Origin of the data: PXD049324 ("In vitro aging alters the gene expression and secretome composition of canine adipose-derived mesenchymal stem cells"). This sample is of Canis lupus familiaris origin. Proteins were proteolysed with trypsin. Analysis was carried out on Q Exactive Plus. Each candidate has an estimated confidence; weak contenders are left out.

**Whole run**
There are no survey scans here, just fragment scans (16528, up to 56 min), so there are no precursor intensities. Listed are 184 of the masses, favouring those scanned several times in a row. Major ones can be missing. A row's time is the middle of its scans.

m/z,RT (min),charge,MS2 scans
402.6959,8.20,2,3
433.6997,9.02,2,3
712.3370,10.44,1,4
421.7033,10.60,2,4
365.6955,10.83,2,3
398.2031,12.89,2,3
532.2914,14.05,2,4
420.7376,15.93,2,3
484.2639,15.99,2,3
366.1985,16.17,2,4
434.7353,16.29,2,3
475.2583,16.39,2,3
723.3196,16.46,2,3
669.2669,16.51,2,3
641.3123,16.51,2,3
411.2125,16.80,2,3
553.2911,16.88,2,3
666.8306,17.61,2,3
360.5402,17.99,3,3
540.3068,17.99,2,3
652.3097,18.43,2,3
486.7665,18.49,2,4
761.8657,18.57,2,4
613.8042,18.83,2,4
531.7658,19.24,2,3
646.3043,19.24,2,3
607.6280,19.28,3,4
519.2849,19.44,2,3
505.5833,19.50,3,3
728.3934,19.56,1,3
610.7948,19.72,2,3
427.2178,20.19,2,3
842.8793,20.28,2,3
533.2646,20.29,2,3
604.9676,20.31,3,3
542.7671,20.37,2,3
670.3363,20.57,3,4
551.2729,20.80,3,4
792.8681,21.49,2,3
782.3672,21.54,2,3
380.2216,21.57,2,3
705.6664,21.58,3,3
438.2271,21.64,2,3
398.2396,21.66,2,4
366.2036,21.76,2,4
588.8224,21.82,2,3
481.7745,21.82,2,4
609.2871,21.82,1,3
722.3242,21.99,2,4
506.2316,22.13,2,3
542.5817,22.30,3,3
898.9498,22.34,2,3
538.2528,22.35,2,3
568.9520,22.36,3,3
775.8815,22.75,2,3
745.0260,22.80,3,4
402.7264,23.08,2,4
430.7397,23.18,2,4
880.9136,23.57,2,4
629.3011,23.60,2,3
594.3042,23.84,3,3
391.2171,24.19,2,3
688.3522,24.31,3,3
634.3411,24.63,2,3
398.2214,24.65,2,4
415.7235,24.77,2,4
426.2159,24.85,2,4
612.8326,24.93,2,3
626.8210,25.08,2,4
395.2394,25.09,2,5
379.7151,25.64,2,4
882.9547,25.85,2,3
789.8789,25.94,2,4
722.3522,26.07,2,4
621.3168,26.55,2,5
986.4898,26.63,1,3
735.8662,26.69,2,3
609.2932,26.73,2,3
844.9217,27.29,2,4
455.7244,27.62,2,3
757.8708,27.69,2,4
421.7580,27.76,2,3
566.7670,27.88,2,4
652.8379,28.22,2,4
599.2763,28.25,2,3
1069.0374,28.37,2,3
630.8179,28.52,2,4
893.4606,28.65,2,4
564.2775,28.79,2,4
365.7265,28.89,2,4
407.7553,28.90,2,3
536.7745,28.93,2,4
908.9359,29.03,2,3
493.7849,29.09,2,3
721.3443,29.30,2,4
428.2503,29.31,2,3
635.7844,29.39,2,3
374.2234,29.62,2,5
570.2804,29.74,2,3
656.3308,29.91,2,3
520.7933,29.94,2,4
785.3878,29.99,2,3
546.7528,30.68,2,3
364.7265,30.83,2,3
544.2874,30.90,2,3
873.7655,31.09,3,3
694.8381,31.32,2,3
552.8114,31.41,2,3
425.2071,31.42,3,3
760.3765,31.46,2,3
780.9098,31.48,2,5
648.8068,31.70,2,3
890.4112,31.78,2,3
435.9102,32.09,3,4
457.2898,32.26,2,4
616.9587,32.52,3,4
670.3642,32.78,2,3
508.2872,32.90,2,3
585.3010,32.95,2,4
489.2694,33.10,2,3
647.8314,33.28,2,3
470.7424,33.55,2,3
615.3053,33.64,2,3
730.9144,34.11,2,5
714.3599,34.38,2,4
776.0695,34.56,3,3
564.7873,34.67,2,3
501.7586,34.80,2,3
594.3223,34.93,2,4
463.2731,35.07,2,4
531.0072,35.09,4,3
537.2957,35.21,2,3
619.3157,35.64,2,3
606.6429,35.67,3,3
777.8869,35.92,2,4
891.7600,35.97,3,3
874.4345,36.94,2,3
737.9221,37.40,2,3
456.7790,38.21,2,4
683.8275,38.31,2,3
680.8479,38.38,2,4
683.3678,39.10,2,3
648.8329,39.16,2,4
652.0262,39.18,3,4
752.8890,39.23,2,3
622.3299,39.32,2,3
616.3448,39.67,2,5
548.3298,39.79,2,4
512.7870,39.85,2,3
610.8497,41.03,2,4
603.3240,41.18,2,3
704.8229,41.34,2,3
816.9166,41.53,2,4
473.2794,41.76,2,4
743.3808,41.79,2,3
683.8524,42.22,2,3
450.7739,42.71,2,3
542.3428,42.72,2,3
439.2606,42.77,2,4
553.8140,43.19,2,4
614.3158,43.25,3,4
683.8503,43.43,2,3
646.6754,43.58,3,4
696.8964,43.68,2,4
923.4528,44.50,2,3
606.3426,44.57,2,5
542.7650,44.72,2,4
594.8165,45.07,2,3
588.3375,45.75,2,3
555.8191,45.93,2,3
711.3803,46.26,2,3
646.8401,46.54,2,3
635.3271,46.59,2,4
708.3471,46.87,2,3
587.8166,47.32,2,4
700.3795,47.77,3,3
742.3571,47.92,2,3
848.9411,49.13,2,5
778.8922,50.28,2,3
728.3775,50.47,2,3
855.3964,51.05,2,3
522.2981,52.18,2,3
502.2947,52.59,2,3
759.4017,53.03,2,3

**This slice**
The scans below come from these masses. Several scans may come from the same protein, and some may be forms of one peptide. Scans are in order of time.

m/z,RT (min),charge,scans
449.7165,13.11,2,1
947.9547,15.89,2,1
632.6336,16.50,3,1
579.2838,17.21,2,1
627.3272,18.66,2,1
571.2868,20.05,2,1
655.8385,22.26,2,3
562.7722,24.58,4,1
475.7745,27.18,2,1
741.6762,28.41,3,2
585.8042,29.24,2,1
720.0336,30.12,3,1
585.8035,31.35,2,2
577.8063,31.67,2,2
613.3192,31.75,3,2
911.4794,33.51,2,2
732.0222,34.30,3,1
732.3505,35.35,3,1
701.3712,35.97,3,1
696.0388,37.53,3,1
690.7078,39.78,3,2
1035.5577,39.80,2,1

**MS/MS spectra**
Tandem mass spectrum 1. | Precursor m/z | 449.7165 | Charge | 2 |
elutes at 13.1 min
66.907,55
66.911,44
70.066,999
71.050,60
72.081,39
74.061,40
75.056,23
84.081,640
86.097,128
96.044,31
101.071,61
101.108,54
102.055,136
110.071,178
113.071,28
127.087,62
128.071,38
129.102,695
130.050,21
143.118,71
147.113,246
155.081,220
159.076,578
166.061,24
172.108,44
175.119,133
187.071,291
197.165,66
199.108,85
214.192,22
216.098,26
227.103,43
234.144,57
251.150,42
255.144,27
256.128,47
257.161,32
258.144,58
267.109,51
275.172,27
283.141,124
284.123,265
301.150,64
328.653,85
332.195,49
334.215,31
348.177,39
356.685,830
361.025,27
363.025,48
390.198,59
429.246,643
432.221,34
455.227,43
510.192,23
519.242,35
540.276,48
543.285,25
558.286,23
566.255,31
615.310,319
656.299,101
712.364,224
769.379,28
Assigned peaks:
m/z 147.113: y1
m/z 275.172: y2
m/z 332.195: y3
m/z 429.246: y4
m/z 558.286: y5
m/z 615.310: y6
m/z 712.364: y7
m/z 356.685: y7²⁺
m/z 187.071: b2
m/z 284.123: b3
m/z 129.102: y1-H2O
m/z 257.161: y2-H2O
m/z 258.144: y2-NH3
m/z 540.276: y5-H2O
m/z 159.076: a2
m/z 256.128: a3
m/z 127.087: internal-PG-CO
m/z 155.081: internal-PG
m/z 199.108: internal-EP-CO
m/z 227.103: internal-EP
m/z 283.141: internal-PGQ
m/z 566.255: internal-PGEPGQ
m/z 70.066: imm. P
m/z 84.081: imm. K-NH3
m/z 101.071: imm. Q
m/z 101.108: imm. K
m/z 102.055: imm. E
Rank 1: GEPGEPGQK
Assignment confidence: 0.99
Further peaks fit a co-eluting peptide: KIHENEK (2+), giving y3 390.198, y4 519.242, y5 656.299, y6 769.379

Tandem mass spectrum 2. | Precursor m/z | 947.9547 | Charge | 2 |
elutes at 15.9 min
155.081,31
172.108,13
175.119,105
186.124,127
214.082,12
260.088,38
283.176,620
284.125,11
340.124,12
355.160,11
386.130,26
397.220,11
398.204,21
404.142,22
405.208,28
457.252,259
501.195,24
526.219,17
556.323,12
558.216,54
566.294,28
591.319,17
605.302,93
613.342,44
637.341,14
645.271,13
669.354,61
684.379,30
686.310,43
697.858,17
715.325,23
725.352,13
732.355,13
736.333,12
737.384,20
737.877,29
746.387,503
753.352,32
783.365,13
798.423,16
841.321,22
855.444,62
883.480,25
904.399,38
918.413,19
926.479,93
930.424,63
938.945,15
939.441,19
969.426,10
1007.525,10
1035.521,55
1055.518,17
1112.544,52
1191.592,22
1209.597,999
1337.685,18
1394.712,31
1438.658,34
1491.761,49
Assigned peaks:
m/z 175.119: y1
m/z 457.252: y4
m/z 556.323: y5
m/z 613.342: y6
m/z 684.379: y7
m/z 798.423: y8
m/z 855.444: y9
m/z 926.479: y10
m/z 1055.518: y11
m/z 1112.544: y12
m/z 1209.597: y13
m/z 605.302: y13²⁺
m/z 1337.685: y14
m/z 669.354: y14²⁺
m/z 1394.712: y15
m/z 697.858: y15²⁺
m/z 1491.761: y16
m/z 746.387: y16²⁺
m/z 404.142: b5
m/z 501.195: b6
m/z 558.216: b7
m/z 686.310: b8
m/z 783.365: b9
m/z 969.426: b11
m/z 1438.658: b17
m/z 1191.592: y13-H2O
m/z 737.384: y16-H2O²⁺
m/z 737.877: y16-NH3²⁺
m/z 214.082: b3-H2O
m/z 386.130: b5-H2O
m/z 938.945: p-H2O²⁺
m/z 939.441: p-NH3²⁺
m/z 155.081: internal-PG
m/z 186.124: internal-GK
m/z 260.088: internal-SGD
m/z 283.176: internal-PGK
m/z 284.125: internal-PGE
m/z 355.160: internal-PGEA
m/z 398.204: internal-DPGK
m/z 566.294: internal-PGKPGE
Rank 1: GSSGDPGKPGEAGNAGVPGQR
Assignment confidence: 0.99

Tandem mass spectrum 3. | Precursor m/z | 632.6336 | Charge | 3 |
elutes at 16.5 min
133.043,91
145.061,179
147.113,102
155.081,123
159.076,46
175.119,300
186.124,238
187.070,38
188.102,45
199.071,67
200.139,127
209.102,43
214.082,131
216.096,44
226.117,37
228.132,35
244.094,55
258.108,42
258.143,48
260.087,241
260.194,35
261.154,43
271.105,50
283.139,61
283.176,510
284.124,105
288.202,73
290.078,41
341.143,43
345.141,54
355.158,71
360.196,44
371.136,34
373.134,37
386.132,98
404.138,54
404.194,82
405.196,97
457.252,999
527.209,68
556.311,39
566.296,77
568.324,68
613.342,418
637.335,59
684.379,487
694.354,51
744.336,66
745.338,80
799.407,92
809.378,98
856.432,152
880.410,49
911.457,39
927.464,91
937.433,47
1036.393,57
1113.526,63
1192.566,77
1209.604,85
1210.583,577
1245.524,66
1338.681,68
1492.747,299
Compared with scan 2, the neutral mass is about 0.98 Da heavier. Recurring here: scan 2's b5, y1, y4, y6 and y7. Moved by the same mass: scan 2's y8 to 799.407, y9 to 856.432, y10 to 927.464, y12 to 1113.526, y13 to 1210.583.
Assigned peaks:
m/z 175.119: y1
m/z 360.196: y3
m/z 457.252: y4
m/z 613.342: y6
m/z 684.379: y7
m/z 799.407: y8
m/z 856.432: y9
m/z 927.464: y10
m/z 1113.526: y12
m/z 1210.583: y13
m/z 1338.681: y14
m/z 1492.747: y16
m/z 145.061: b2
m/z 404.138: b5
m/z 1192.566: y13-H2O
m/z 214.082: b3-H2O
m/z 271.105: b4-H2O
m/z 386.132: b5-H2O
m/z 155.081: internal-PG
m/z 159.076: internal-GE-CO
m/z 186.124: internal-GK
m/z 187.070: internal-GE
m/z 228.132: internal-AGV
m/z 244.094: internal-AGN(deam)
m/z 258.108: internal-GEA
m/z 260.087: internal-SGD
m/z 283.139: internal-PGQ
m/z 283.176: internal-PGK
m/z 284.124: internal-PGE
m/z 355.158: internal-PGEA
m/z 373.134: internal-EAGN(deam)
m/z 527.209: internal-PGEAGN(deam)
m/z 566.296: internal-PGKPGE
Rank 1: GSSGDPGKPGEAGN(deam)AGVPGQR
Assignment confidence: 0.99

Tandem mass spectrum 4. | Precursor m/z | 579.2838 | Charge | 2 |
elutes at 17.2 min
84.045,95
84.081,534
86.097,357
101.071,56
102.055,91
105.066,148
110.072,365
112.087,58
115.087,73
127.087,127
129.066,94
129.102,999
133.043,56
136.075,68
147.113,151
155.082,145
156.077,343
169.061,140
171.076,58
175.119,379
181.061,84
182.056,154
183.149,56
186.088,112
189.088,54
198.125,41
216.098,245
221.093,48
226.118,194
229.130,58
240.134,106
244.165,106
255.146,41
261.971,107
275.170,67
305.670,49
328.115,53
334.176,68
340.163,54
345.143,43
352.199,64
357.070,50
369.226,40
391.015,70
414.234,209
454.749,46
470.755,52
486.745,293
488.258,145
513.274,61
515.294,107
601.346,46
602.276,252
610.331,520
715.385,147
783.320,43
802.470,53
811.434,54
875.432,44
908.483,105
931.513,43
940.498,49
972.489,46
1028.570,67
Assigned peaks:
m/z 147.113: y1
m/z 244.165: y2
m/z 414.234: y4
m/z 875.432: y9
m/z 972.489: y10
m/z 486.745: y10²⁺
m/z 186.088: b2
m/z 340.163: b4
m/z 129.102: y1-H2O
m/z 811.434: y9-CH4SO
m/z 908.483: y10-CH4SO
m/z 454.749: y10-CH4SO²⁺
m/z 169.061: b2-NH3
m/z 255.146: a3
m/z 84.045: imm. Q-NH3
m/z 84.081: imm. K-NH3
m/z 86.097: imm. L/I
m/z 101.071: imm. Q
Rank 1: GQPGSM(ox)GLP(ox)GPK
Assignment confidence: 0.40
Lower-ranked matches: GQP(ox)GSMGLP(ox)GPK 0.25; none of these 0.35

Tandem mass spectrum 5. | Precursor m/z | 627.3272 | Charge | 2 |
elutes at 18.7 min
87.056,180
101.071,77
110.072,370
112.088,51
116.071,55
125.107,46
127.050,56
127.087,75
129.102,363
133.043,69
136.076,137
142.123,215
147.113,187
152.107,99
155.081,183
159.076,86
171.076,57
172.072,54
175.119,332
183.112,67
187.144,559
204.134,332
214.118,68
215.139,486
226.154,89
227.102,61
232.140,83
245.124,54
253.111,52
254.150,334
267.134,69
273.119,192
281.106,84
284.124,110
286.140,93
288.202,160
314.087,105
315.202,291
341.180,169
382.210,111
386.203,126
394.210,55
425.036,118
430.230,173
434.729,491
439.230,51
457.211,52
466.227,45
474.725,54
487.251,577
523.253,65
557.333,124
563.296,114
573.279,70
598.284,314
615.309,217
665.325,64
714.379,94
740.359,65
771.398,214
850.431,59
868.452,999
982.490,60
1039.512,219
Assigned peaks:
m/z 147.113: y1
m/z 204.134: y2
m/z 430.230: y4
m/z 487.251: y5
m/z 615.309: y6
m/z 714.379: y7
m/z 771.398: y8
m/z 868.452: y9
m/z 434.729: y9²⁺
m/z 982.490: y10
m/z 1039.512: y11
m/z 215.139: b2
m/z 386.203: b4
m/z 129.102: y1-H2O
m/z 598.284: y6-NH3
m/z 254.150: b3-H2O
m/z 466.227: b5-NH3
m/z 523.253: b6-NH3
m/z 187.144: a2
m/z 127.087: internal-PG-CO
m/z 155.081: internal-PG
m/z 159.076: internal-TG
m/z 172.072: internal-GN
m/z 227.102: internal-PE
m/z 273.119: internal-TGN
m/z 284.124: internal-GPE
m/z 382.210: internal-PGVQ
m/z 439.230: internal-PGVQG
m/z 87.056: imm. N
m/z 101.071: imm. Q
Rank 1: LTGNPGVQGPEGK
Assignment confidence: 0.99

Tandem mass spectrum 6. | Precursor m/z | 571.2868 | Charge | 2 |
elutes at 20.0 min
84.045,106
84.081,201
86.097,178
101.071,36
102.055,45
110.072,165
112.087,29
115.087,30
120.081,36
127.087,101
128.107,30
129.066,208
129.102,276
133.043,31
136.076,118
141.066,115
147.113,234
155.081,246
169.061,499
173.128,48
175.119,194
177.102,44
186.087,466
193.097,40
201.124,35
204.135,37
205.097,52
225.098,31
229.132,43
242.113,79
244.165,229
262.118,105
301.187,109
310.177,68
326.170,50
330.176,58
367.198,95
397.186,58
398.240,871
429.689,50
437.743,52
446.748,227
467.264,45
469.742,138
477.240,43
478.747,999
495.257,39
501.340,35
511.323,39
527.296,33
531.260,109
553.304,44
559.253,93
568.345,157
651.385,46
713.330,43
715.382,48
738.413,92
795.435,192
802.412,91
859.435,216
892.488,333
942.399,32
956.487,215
Assigned peaks:
m/z 147.113: y1
m/z 244.165: y2
m/z 301.187: y3
m/z 398.240: y4
m/z 511.323: y5
m/z 568.345: y6
m/z 715.382: y7
m/z 802.412: y8
m/z 859.435: y9
m/z 956.487: y10
m/z 478.747: y10²⁺
m/z 186.087: b2
m/z 129.102: y1-H2O
m/z 651.385: y7-CH4SO
m/z 738.413: y8-CH4SO
m/z 795.435: y9-CH4SO
m/z 892.488: y10-CH4SO
m/z 446.748: y10-CH4SO²⁺
m/z 469.742: y10-H2O²⁺
m/z 169.061: b2-NH3
m/z 127.087: internal-PG-CO
m/z 155.081: internal-PG
m/z 242.113: internal-PGS
m/z 559.253: internal-PGSM(ox)GL
m/z 84.045: imm. Q-NH3
m/z 84.081: imm. K-NH3
m/z 86.097: imm. L/I
m/z 101.071: imm. Q
Rank 1: GQPGSM(ox)GLPGPK
Assignment confidence: 0.99

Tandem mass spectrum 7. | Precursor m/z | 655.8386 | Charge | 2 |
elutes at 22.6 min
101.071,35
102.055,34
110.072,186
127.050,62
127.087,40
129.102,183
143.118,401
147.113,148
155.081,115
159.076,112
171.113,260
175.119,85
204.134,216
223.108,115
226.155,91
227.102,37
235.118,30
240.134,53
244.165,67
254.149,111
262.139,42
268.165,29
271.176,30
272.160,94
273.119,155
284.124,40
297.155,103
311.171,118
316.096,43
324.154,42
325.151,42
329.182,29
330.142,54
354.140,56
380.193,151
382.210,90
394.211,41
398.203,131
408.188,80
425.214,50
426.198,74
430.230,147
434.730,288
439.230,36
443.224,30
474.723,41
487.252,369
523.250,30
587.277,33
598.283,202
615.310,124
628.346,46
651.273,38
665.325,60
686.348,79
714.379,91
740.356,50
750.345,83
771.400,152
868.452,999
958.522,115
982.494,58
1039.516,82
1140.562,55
Compared with scan 5, this peptide measures about 57.02 Da heavier. The peaks in common include scan 5's y5, y6, y7, y8, y9, y9²⁺, y10 and y11. Shifted by that mass: scan 5's b2 to 272.160 (b3 here), b4 to 443.224 (b5 here).
Assigned peaks:
m/z 147.113: y1
m/z 204.134: y2
m/z 430.230: y4
m/z 487.252: y5
m/z 615.310: y6
m/z 714.379: y7
m/z 771.400: y8
m/z 868.452: y9
m/z 434.730: y9²⁺
m/z 982.494: y10
m/z 1039.516: y11
m/z 1140.562: y12
m/z 171.113: b2
m/z 272.160: b3
m/z 329.182: b4
m/z 443.224: b5
m/z 129.102: y1-H2O
m/z 598.283: y6-NH3
m/z 254.149: b3-H2O
m/z 311.171: b4-H2O
m/z 425.214: b5-H2O
m/z 426.198: b5-NH3
m/z 523.250: b6-NH3
m/z 143.118: a2
m/z 244.165: a3
m/z 127.087: internal-PG-CO
m/z 155.081: internal-PG
m/z 159.076: internal-TG
m/z 227.102: internal-PE
m/z 273.119: internal-TGN
m/z 284.124: internal-GPE
m/z 382.210: internal-PGVQ
m/z 439.230: internal-PGVQG
m/z 101.071: imm. Q
m/z 102.055: imm. E
Rank 1: GLTGNPGVQGPEGK
Assignment confidence: 0.99

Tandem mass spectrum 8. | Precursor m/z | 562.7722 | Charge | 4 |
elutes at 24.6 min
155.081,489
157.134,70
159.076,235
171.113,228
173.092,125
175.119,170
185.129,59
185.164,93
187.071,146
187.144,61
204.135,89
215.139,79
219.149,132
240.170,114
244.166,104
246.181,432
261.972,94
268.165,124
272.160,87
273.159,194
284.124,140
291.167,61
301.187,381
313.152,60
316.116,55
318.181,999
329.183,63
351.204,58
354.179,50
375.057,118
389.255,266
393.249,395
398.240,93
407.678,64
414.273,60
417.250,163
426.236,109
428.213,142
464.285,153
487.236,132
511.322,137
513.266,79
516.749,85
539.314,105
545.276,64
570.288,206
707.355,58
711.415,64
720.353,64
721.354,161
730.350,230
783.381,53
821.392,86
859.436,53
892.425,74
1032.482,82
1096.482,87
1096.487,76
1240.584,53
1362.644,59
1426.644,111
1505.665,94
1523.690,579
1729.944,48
Assigned peaks: no assignments
Rank 1: no reliable match

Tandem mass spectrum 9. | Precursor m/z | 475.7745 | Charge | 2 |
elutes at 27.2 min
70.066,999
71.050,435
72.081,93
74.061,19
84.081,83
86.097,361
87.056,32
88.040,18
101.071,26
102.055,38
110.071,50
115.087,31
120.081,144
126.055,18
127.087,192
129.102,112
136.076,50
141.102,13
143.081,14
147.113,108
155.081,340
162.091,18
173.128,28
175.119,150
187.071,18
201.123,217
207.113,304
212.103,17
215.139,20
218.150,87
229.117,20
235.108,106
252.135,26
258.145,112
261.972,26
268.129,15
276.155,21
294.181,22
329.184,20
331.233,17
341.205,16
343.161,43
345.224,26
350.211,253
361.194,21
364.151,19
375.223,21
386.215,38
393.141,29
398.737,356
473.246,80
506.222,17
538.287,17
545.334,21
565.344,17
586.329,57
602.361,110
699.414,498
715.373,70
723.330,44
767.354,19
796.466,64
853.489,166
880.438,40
Assigned peaks:
m/z 175.119: y1
m/z 345.224: y3
m/z 602.361: y6
m/z 699.414: y7
m/z 350.211: y7²⁺
m/z 796.466: y8
m/z 398.737: y8²⁺
m/z 853.489: y9
m/z 155.081: b2
m/z 252.135: b3
m/z 341.205: y7-H2O²⁺
m/z 127.087: a2
m/z 173.128: internal-SI-CO
m/z 201.123: internal-SI
m/z 258.145: internal-GSI
m/z 70.066: imm. P
m/z 86.097: imm. L/I
Rank 1: PGPPGSIGIR
Assignment confidence: 0.99

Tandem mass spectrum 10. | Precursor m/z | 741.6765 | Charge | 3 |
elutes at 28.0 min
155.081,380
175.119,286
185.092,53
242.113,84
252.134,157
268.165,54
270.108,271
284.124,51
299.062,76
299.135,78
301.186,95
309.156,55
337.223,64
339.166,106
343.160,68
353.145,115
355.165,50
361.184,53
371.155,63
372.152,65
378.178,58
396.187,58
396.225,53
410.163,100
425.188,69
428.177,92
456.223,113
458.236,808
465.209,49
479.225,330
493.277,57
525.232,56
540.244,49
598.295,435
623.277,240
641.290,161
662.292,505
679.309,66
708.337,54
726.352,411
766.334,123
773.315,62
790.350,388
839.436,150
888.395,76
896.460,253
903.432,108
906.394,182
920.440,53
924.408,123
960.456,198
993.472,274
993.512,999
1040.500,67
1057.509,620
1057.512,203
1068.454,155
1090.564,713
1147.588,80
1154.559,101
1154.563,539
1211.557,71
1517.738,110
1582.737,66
Assigned peaks:
m/z 175.119: y1
m/z 361.184: y3
m/z 458.236: y4
m/z 662.292: y6
m/z 790.350: y7
m/z 903.432: y8
m/z 960.456: y9
m/z 1057.509: y10
m/z 1154.563: y11
m/z 242.113: b3
m/z 299.135: b4
m/z 396.187: b5
m/z 540.244: b7
m/z 641.290: b8
m/z 1068.454: b13
m/z 598.295: y6-CH4SO
m/z 726.352: y7-CH4SO
m/z 839.436: y8-CH4SO
m/z 896.460: y9-CH4SO
m/z 993.512: y10-CH4SO
m/z 1090.564: y11-CH4SO
m/z 1147.588: y12-CH4SO
m/z 1517.738: y16-CH4SO
m/z 378.178: b5-H2O
m/z 465.209: b6-H2O
m/z 623.277: b8-H2O
m/z 252.134: internal-PGP
m/z 268.165: internal-PGL
m/z 270.108: internal-PGD
m/z 284.124: internal-PGE
m/z 309.156: internal-GPPG
m/z 339.166: internal-SPGP
m/z 343.160: internal-PSGT
m/z 371.155: internal-TPGD
m/z 396.225: internal-PGLQ
m/z 428.177: internal-PGDTG
m/z 493.277: internal-PPGLQ
m/z 525.232: internal-PGDTGP
Rank 1: GSPGPSGTPGDTGPPGLQGM(ox)PGER isolated at M+1
Assignment confidence: 0.95

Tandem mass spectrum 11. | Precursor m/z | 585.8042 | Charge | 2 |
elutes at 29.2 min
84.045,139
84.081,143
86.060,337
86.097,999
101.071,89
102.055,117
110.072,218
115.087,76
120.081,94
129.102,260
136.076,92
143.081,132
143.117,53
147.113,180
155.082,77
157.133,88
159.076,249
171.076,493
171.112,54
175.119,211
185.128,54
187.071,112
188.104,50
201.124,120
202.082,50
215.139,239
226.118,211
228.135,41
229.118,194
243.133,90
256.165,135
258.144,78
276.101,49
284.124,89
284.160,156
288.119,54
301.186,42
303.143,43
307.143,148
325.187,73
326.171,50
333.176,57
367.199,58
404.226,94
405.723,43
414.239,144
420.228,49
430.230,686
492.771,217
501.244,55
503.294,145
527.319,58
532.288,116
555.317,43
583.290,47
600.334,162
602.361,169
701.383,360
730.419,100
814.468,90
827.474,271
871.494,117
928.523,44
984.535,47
Assigned peaks:
m/z 147.113: y1
m/z 333.176: y3
m/z 430.230: y4
m/z 600.334: y6
m/z 701.383: y7
m/z 814.468: y8
m/z 871.494: y9
m/z 984.535: y10
m/z 492.771: y10²⁺
m/z 187.071: b2
m/z 129.102: y1-H2O
m/z 258.144: y2-H2O
m/z 159.076: a2
m/z 284.124: internal-PGE
m/z 284.160: internal-P(ox)GI
m/z 325.187: internal-GLPG
m/z 555.317: internal-P(ox)GITGL
m/z 84.045: imm. E-H2O
m/z 84.081: imm. K-NH3
m/z 86.097: imm. L/I
m/z 102.055: imm. E
Rank 1: GEP(ox)GITGLPGEK
Assignment confidence: 0.75
Lower-ranked matches: none of these 0.25

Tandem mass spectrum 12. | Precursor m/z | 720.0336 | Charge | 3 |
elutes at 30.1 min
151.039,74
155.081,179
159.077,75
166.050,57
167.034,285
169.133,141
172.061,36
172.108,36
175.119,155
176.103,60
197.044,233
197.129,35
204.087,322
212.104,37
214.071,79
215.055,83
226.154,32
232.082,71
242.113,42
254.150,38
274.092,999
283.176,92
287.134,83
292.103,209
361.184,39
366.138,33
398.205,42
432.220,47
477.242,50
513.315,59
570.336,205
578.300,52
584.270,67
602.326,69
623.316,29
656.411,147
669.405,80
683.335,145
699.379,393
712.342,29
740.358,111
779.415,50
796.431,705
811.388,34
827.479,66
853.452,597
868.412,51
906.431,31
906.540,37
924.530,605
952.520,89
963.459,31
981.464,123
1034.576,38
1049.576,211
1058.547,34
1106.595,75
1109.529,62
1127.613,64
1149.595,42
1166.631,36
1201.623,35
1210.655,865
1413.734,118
Assigned peaks:
m/z 175.119: y1
m/z 361.184: y3
m/z 432.220: y4
m/z 602.326: y6
m/z 699.379: y7
m/z 796.431: y8
m/z 853.452: y9
m/z 952.520: y10
m/z 1049.576: y11
m/z 1106.595: y12
m/z 811.388: b9
m/z 868.412: b10
m/z 1109.529: b13
m/z 287.134: y2-NH3
m/z 242.113: internal-GPS
m/z 254.150: internal-VGP
m/z 283.176: internal-PGK
m/z 398.205: internal-PGKD
m/z 584.270: internal-PGKDGE
Rank 1: GAPGKDGEVGPSGPVGPPGLAGER
Assignment confidence: 0.99

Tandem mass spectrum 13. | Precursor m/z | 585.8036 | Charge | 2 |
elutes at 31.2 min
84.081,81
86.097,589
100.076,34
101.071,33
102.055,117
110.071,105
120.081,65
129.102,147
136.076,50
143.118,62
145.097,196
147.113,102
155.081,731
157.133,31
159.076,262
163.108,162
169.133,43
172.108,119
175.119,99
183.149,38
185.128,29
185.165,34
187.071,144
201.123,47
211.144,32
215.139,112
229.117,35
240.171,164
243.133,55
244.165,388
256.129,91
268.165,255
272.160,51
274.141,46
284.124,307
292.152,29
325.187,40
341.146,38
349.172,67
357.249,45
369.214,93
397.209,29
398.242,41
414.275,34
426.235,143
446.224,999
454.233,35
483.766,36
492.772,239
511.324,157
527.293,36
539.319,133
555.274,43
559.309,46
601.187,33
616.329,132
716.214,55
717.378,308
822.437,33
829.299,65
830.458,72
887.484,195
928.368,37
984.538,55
Assigned peaks: no assignments
Rank 1: no reliable match

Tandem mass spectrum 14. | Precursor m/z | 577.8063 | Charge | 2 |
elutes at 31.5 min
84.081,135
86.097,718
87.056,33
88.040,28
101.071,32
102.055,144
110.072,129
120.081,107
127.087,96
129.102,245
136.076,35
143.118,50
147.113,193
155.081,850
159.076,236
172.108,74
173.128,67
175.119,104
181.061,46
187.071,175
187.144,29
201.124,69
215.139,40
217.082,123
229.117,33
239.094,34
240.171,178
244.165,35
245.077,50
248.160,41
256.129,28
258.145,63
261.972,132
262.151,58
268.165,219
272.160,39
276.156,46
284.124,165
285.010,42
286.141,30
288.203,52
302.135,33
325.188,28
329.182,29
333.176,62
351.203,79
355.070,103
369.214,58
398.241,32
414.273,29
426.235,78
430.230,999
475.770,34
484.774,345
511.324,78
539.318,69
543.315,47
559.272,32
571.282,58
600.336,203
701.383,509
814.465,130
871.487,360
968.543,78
Assigned peaks:
m/z 147.113: y1
m/z 276.156: y2
m/z 333.176: y3
m/z 430.230: y4
m/z 543.315: y5
m/z 600.336: y6
m/z 701.383: y7
m/z 814.465: y8
m/z 871.487: y9
m/z 968.543: y10
m/z 484.774: y10²⁺
m/z 187.071: b2
m/z 284.124: b3
m/z 129.102: y1-H2O
m/z 258.145: y2-H2O
m/z 475.770: y10-H2O²⁺
m/z 159.076: a2
m/z 256.129: a3
m/z 127.087: internal-PG-CO
m/z 155.081: internal-PG
m/z 187.144: internal-IT-CO
m/z 215.139: internal-IT
m/z 268.165: internal-PGI
m/z 272.160: internal-GIT
m/z 325.188: internal-GLPG
m/z 329.182: internal-GITG
m/z 369.214: internal-PGIT
m/z 426.235: internal-PGITG
m/z 539.318: internal-PGITGL
m/z 84.081: imm. K-NH3
m/z 86.097: imm. L/I
m/z 102.055: imm. E
Rank 1: GEPGITGLPGEK
Assignment confidence: 0.99

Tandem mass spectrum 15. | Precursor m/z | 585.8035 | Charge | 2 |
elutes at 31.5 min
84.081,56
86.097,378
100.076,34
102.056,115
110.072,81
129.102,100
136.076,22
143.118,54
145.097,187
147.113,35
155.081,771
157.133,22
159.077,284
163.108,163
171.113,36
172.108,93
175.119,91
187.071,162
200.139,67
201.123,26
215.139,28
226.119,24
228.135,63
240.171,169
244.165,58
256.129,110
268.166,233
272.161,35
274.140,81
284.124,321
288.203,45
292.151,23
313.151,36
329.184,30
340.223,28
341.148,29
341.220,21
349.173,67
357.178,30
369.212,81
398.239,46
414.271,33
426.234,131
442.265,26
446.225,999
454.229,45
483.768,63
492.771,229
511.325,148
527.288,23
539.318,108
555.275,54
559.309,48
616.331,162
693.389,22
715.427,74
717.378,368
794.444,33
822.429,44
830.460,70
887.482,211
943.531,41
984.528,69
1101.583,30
Assigned peaks: no assignments
Rank 1: none found

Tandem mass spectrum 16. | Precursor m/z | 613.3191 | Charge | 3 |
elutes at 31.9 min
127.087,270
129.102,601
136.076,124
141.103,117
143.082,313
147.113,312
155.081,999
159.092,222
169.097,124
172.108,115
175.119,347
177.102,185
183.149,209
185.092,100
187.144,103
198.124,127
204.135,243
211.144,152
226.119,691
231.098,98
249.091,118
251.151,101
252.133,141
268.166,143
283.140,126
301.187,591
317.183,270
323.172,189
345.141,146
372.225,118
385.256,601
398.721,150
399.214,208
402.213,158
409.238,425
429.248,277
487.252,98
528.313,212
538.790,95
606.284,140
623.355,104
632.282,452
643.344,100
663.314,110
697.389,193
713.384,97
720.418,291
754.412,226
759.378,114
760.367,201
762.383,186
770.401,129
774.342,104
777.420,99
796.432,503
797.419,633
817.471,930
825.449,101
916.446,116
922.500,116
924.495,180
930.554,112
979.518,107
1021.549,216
Assigned peaks:
m/z 147.113: y1
m/z 204.135: y2
m/z 301.187: y3
m/z 487.252: y5
m/z 697.389: y7
m/z 754.412: y8
m/z 825.449: y9
m/z 922.500: y10
m/z 979.518: y11
m/z 538.790: y12²⁺
m/z 762.383: b9
m/z 916.446: b11
m/z 129.102: a2
Rank 1: VGPP(ox)GPP(ox)GAPGPAGPLGEPGK
Assignment confidence: 0.55
Lower-ranked matches: VGP(ox)P(ox)GPPGAPGPAGPLGEPGK 0.05; VGP(ox)PGPP(ox)GAPGPAGPLGEPGK 0.05; none of these 0.35

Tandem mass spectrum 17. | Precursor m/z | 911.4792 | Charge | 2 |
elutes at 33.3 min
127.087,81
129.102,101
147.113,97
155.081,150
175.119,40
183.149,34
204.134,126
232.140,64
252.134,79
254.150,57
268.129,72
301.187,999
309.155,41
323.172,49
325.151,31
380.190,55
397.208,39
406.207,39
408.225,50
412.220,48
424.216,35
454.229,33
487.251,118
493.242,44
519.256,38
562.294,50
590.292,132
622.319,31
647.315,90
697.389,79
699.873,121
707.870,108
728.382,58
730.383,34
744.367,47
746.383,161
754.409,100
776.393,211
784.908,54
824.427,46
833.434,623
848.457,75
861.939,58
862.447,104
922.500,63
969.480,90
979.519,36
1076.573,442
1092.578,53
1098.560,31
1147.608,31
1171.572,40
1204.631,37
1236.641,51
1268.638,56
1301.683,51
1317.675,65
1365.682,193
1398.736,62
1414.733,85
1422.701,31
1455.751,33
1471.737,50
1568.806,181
Assigned peaks: no assignments
Rank 1: unassigned

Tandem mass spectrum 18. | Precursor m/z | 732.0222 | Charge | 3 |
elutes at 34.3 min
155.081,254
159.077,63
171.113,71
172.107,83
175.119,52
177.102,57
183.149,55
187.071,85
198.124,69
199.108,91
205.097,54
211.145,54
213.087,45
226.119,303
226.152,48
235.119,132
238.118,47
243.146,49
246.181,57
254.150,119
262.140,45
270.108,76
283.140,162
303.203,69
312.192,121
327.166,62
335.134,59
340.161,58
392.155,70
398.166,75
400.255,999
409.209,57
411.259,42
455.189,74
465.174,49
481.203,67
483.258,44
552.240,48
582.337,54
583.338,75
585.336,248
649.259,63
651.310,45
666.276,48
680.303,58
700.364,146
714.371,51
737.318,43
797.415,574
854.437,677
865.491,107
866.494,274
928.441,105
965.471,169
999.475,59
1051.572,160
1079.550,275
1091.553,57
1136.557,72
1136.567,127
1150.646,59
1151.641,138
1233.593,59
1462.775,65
Assigned peaks:
m/z 246.181: y2
m/z 303.203: y3
m/z 400.255: y4
m/z 585.336: y6
m/z 700.364: y7
m/z 797.415: y8
m/z 854.437: y9
m/z 1079.550: y11
m/z 1136.567: y12
m/z 187.071: b2
m/z 455.189: b5
m/z 965.471: y10-NH3
m/z 159.077: a2
m/z 155.081: internal-GP
m/z 171.113: internal-AV
m/z 177.102: internal-GF-CO
m/z 198.124: internal-PQ-CO
m/z 199.108: internal-PT
m/z 205.097: internal-GF
m/z 213.087: internal-PD
m/z 226.119: internal-PQ
m/z 254.150: internal-PGV
m/z 270.108: internal-GPD
m/z 283.140: internal-GPQ
m/z 327.166: internal-PTGA
m/z 340.161: internal-GPQG
m/z 398.166: internal-ENGP
m/z 483.258: internal-PTGAVG
m/z 552.240: internal-PQGPDG
Rank 1: GENGPTGAVGFAGPQGPDGQPGVK
Assignment confidence: 0.90

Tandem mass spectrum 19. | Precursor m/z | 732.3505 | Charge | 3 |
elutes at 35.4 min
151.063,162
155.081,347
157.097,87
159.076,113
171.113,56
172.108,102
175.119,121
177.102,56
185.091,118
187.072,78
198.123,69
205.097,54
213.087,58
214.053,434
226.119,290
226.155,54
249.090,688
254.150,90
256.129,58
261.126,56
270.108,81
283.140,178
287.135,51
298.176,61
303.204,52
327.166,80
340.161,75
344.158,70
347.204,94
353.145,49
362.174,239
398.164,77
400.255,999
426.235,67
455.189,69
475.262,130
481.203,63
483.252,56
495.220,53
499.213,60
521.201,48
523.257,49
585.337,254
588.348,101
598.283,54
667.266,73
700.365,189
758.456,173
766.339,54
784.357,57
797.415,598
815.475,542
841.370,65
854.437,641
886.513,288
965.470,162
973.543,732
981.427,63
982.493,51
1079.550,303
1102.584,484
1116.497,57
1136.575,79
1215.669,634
Relative to scan 18, this peptide measures about 0.98 Da heavier. The peaks in common include that scan's y3, y4, y6, y7, y8, y9, y11 and y12.
Assigned peaks:
m/z 303.204: y3
m/z 400.255: y4
m/z 585.337: y6
m/z 700.365: y7
m/z 797.415: y8
m/z 854.437: y9
m/z 982.493: y10
m/z 1079.550: y11
m/z 1136.575: y12
m/z 187.072: b2
m/z 784.357: b9
m/z 841.370: b10
m/z 1116.497: b13
m/z 965.470: y10-NH3
m/z 667.266: b8-H2O
m/z 766.339: b9-H2O
m/z 159.076: a2
m/z 226.119: internal-AGP
m/z 254.150: internal-PGV
m/z 256.129: internal-GPT
m/z 270.108: internal-N(deam)GP
m/z 283.140: internal-GPQ
m/z 327.166: internal-PTGA
m/z 340.161: internal-GPQG
m/z 398.164: internal-QGPD
m/z 426.235: internal-PTGAV
m/z 495.220: internal-PQGPD
Rank 1: GEN(deam)GPTGAVGFAGPQGPDGQPGVK
Assignment confidence: 0.80
Lower-ranked matches: none of these 0.20

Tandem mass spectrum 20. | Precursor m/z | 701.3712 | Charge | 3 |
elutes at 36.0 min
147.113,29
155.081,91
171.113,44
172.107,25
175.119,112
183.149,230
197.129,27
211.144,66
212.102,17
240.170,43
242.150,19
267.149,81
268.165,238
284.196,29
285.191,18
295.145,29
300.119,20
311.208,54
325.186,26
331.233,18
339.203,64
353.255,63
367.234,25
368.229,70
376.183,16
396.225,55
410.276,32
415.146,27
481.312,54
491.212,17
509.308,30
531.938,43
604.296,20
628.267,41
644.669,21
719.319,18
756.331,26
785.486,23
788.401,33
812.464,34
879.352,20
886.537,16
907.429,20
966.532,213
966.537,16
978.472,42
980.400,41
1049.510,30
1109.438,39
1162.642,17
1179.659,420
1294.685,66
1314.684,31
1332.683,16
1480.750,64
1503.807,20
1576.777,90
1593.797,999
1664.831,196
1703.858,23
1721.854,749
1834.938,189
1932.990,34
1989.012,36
Assigned peaks:
m/z 175.119: y1
m/z 812.464: y8
m/z 966.537: y10
m/z 1179.659: y12
m/z 1294.685: y13
m/z 1480.750: y15
m/z 1593.797: y16
m/z 1664.831: y17
m/z 1721.854: y18
m/z 1834.938: y19
m/z 644.669: y20³⁺
m/z 1989.012: y21
m/z 171.113: b2
m/z 268.165: b3
m/z 509.308: b6
m/z 1162.642: y12-NH3
m/z 1576.777: y16-NH3
m/z 788.401: y16-H2O²⁺
m/z 1703.858: y18-H2O
m/z 240.170: a3
m/z 481.312: a6
m/z 155.081: internal-GP
m/z 183.149: internal-PL-CO
m/z 211.144: internal-PL
m/z 242.150: internal-LGA
m/z 284.196: internal-IGI
m/z 300.119: internal-P(ox)GE
m/z 325.186: internal-GPLG
m/z 339.203: internal-PLGA
m/z 415.146: internal-P(ox)GED
m/z 628.267: internal-P(ox)GEDGR
Rank 1: LGPLGAP(ox)GEDGRPGPP(ox)GSIGIR
Assignment confidence: 0.70
Lower-ranked matches: none of these 0.30

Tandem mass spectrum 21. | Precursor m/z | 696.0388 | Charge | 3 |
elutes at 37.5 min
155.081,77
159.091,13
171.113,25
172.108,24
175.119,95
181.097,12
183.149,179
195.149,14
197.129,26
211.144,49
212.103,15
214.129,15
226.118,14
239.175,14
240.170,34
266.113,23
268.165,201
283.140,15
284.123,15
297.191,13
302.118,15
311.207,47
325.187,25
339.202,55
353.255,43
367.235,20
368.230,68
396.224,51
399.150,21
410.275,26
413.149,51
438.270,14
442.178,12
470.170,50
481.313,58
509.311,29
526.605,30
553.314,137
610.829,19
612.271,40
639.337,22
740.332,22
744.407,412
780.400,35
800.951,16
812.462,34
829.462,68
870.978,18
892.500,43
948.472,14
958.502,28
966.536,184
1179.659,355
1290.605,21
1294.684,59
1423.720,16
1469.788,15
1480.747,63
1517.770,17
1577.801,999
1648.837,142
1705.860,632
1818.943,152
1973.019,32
Assigned peaks:
m/z 175.119: y1
m/z 812.462: y8
m/z 966.536: y10
m/z 1179.659: y12
m/z 1294.684: y13
m/z 1423.720: y14
m/z 1480.747: y15
m/z 1577.801: y16
m/z 1648.837: y17
m/z 1705.860: y18
m/z 1818.943: y19
m/z 958.502: y20²⁺
m/z 1973.019: y21
m/z 171.113: b2
m/z 268.165: b3
m/z 438.270: b5
m/z 509.311: b6
m/z 553.314: y11-NH3²⁺
m/z 639.337: y13-NH3²⁺
m/z 780.400: y16-H2O²⁺
m/z 240.170: a3
m/z 410.275: a5
m/z 481.313: a6
m/z 155.081: internal-GP
m/z 183.149: internal-PL-CO
m/z 211.144: internal-PL
m/z 214.129: internal-GR
m/z 226.118: internal-GAP
m/z 266.113: internal-PGE-H2O
m/z 283.140: internal-GAPG
m/z 284.123: internal-PGE
m/z 325.187: internal-GPLG
m/z 339.202: internal-PLGA
m/z 399.150: internal-PGED
m/z 612.271: internal-PGEDGR
Rank 1: LGPLGAPGEDGRPGPP(ox)GSIGIR
Assignment confidence: 0.60
Lower-ranked matches: none of these 0.40

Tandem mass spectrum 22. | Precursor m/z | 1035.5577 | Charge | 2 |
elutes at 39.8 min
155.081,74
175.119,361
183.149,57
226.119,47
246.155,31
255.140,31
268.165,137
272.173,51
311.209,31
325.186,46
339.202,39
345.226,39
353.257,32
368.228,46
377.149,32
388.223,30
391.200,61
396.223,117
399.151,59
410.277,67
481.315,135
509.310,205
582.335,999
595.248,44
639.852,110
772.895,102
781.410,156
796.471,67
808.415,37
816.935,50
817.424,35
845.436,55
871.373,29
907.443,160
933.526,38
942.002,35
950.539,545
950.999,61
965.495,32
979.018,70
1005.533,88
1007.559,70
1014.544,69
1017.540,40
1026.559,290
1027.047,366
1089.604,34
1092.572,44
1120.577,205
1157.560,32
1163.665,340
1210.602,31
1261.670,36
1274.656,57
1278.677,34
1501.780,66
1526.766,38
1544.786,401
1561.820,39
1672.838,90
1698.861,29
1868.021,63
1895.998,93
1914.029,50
Relative to scan 9, the neutral mass is about 1119.57 Da heavier. Recurring here: that scan's y1, y3 and y8. Shifted by that mass: that scan's b2 to 1274.656 (b14 here).
Assigned peaks:
m/z 175.119: y1
m/z 345.226: y3
m/z 796.471: y8
m/z 950.539: y10
m/z 1163.665: y12
m/z 582.335: y12²⁺
m/z 1278.677: y13
m/z 639.852: y13²⁺
m/z 1561.820: y16
m/z 781.410: y16²⁺
m/z 816.935: y17²⁺
m/z 845.436: y18²⁺
m/z 979.018: y21²⁺
m/z 268.165: b3
m/z 509.310: b6
m/z 907.443: b10
m/z 1120.577: b12
m/z 1274.656: b14
m/z 1895.998: b21
m/z 933.526: y10-NH3
m/z 1089.604: y11-NH3
m/z 1261.670: y13-NH3
m/z 1544.786: y16-NH3
m/z 772.895: y16-NH3²⁺
m/z 808.415: y17-NH3²⁺
m/z 1672.838: y18-NH3
m/z 942.002: y20-NH3²⁺
m/z 481.315: a6
m/z 1026.559: p-H2O²⁺
m/z 1027.047: p-NH3²⁺
m/z 155.081: internal-GP
m/z 226.119: internal-GAP
m/z 325.186: internal-GPLG
m/z 339.202: internal-PLGA
m/z 399.151: internal-PGED
Rank 1: LGPLGAPGEDGRPGPPGSIGIR
Assignment confidence: 0.99

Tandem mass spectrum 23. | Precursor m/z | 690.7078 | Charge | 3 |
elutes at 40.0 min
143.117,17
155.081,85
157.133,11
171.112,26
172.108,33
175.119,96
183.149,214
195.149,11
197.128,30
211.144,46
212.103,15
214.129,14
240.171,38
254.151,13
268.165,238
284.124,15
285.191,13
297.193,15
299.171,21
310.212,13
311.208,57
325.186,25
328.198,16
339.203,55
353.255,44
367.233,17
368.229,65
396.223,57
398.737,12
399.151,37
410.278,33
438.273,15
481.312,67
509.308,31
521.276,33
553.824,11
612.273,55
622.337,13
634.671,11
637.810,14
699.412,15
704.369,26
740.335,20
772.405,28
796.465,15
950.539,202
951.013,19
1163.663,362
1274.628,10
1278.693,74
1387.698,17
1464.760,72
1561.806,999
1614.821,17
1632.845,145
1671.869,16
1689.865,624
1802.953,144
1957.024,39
The same neutral mass as scan 22, in a different charge state and at about the same time. The peaks in common include scan 22's b3, b6, y1, y8, y10, y12, y13 and y16.
Assigned peaks:
m/z 175.119: y1
m/z 699.412: y7
m/z 796.465: y8
m/z 398.737: y8²⁺
m/z 950.539: y10
m/z 553.824: y11²⁺
m/z 1163.663: y12
m/z 1278.693: y13
m/z 704.369: y14²⁺
m/z 1464.760: y15
m/z 1561.806: y16
m/z 1632.845: y17
m/z 1689.865: y18
m/z 1802.953: y19
m/z 1957.024: y21
m/z 171.112: b2
m/z 268.165: b3
m/z 438.273: b5
m/z 509.308: b6
m/z 328.198: y3-NH3
m/z 772.405: y16-H2O²⁺
m/z 1614.821: y17-H2O
m/z 1671.869: y18-H2O
m/z 143.117: a2
m/z 240.171: a3
m/z 410.278: a5
m/z 481.312: a6
m/z 155.081: internal-GP
m/z 183.149: internal-PL-CO
m/z 211.144: internal-PL
m/z 214.129: internal-GR
m/z 284.124: internal-PGE
m/z 325.186: internal-GPLG
m/z 339.203: internal-PLGA
m/z 399.151: internal-PGED
m/z 612.273: internal-PGEDGR
Rank 1: LGPLGAPGEDGRPGPPGSIGIR
Assignment confidence: 0.99

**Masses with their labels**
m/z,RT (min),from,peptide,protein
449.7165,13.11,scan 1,GEPGEPGQK,COL5A2
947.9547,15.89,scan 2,GSSGDPGKPGEAGNAGVPGQR,COL5A2
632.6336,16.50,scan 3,GSSGDPGKPGEAGN(deam)AGVPGQR,COL5A2
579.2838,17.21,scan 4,GQPGSM(ox)GLP(ox)GPK (only a guess),"COL5A2, if the peptide is right"
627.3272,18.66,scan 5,LTGNPGVQGPEGK,COL5A2
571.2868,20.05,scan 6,GQPGSM(ox)GLPGPK,COL5A2
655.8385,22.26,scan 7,GLTGNPGVQGPEGK,COL5A2
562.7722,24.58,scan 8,not assigned,-
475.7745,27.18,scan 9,PGPPGSIGIR,COL5A2
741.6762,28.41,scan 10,GSPGPSGTPGDTGPPGLQGM(ox)PGER isolated at M+1,COL5A2
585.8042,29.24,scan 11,GEP(ox)GITGLPGEK (uncertain),"COL5A2, if the peptide is right"
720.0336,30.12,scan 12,GAPGKDGEVGPSGPVGPPGLAGER,COL5A2
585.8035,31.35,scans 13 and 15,not assigned,-
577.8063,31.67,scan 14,GEPGITGLPGEK,COL5A2
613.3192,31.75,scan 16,VGPP(ox)GPP(ox)GAPGPAGPLGEPGK (uncertain),"COL5A2, if the peptide is right"
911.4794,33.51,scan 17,not assigned,-
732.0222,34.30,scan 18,GENGPTGAVGFAGPQGPDGQPGVK,COL5A2
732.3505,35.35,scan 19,GEN(deam)GPTGAVGFAGPQGPDGQPGVK (uncertain),"COL5A2, if the peptide is right"
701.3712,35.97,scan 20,LGPLGAP(ox)GEDGRPGPP(ox)GSIGIR (uncertain),"COL5A2, if the peptide is right"
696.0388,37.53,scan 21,LGPLGAPGEDGRPGPP(ox)GSIGIR (uncertain),"COL5A2, if the peptide is right"
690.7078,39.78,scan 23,LGPLGAPGEDGRPGPPGSIGIR,COL5A2
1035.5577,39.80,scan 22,LGPLGAPGEDGRPGPPGSIGIR,COL5A2

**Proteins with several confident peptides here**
- Scans 1, 2, 3, 5, 6, 7, 9, 10, 12, 14, 18, 22 and 23: 11 peptides of Collagen type V alpha 2 chain (COL5A2, A0A8C0N620). These scans cover residues 573-665, 720-731, 744-767 and 837-869 of its 1499 residues. Scans 4, 11, 16, 19, 20 and 21 may belong here too.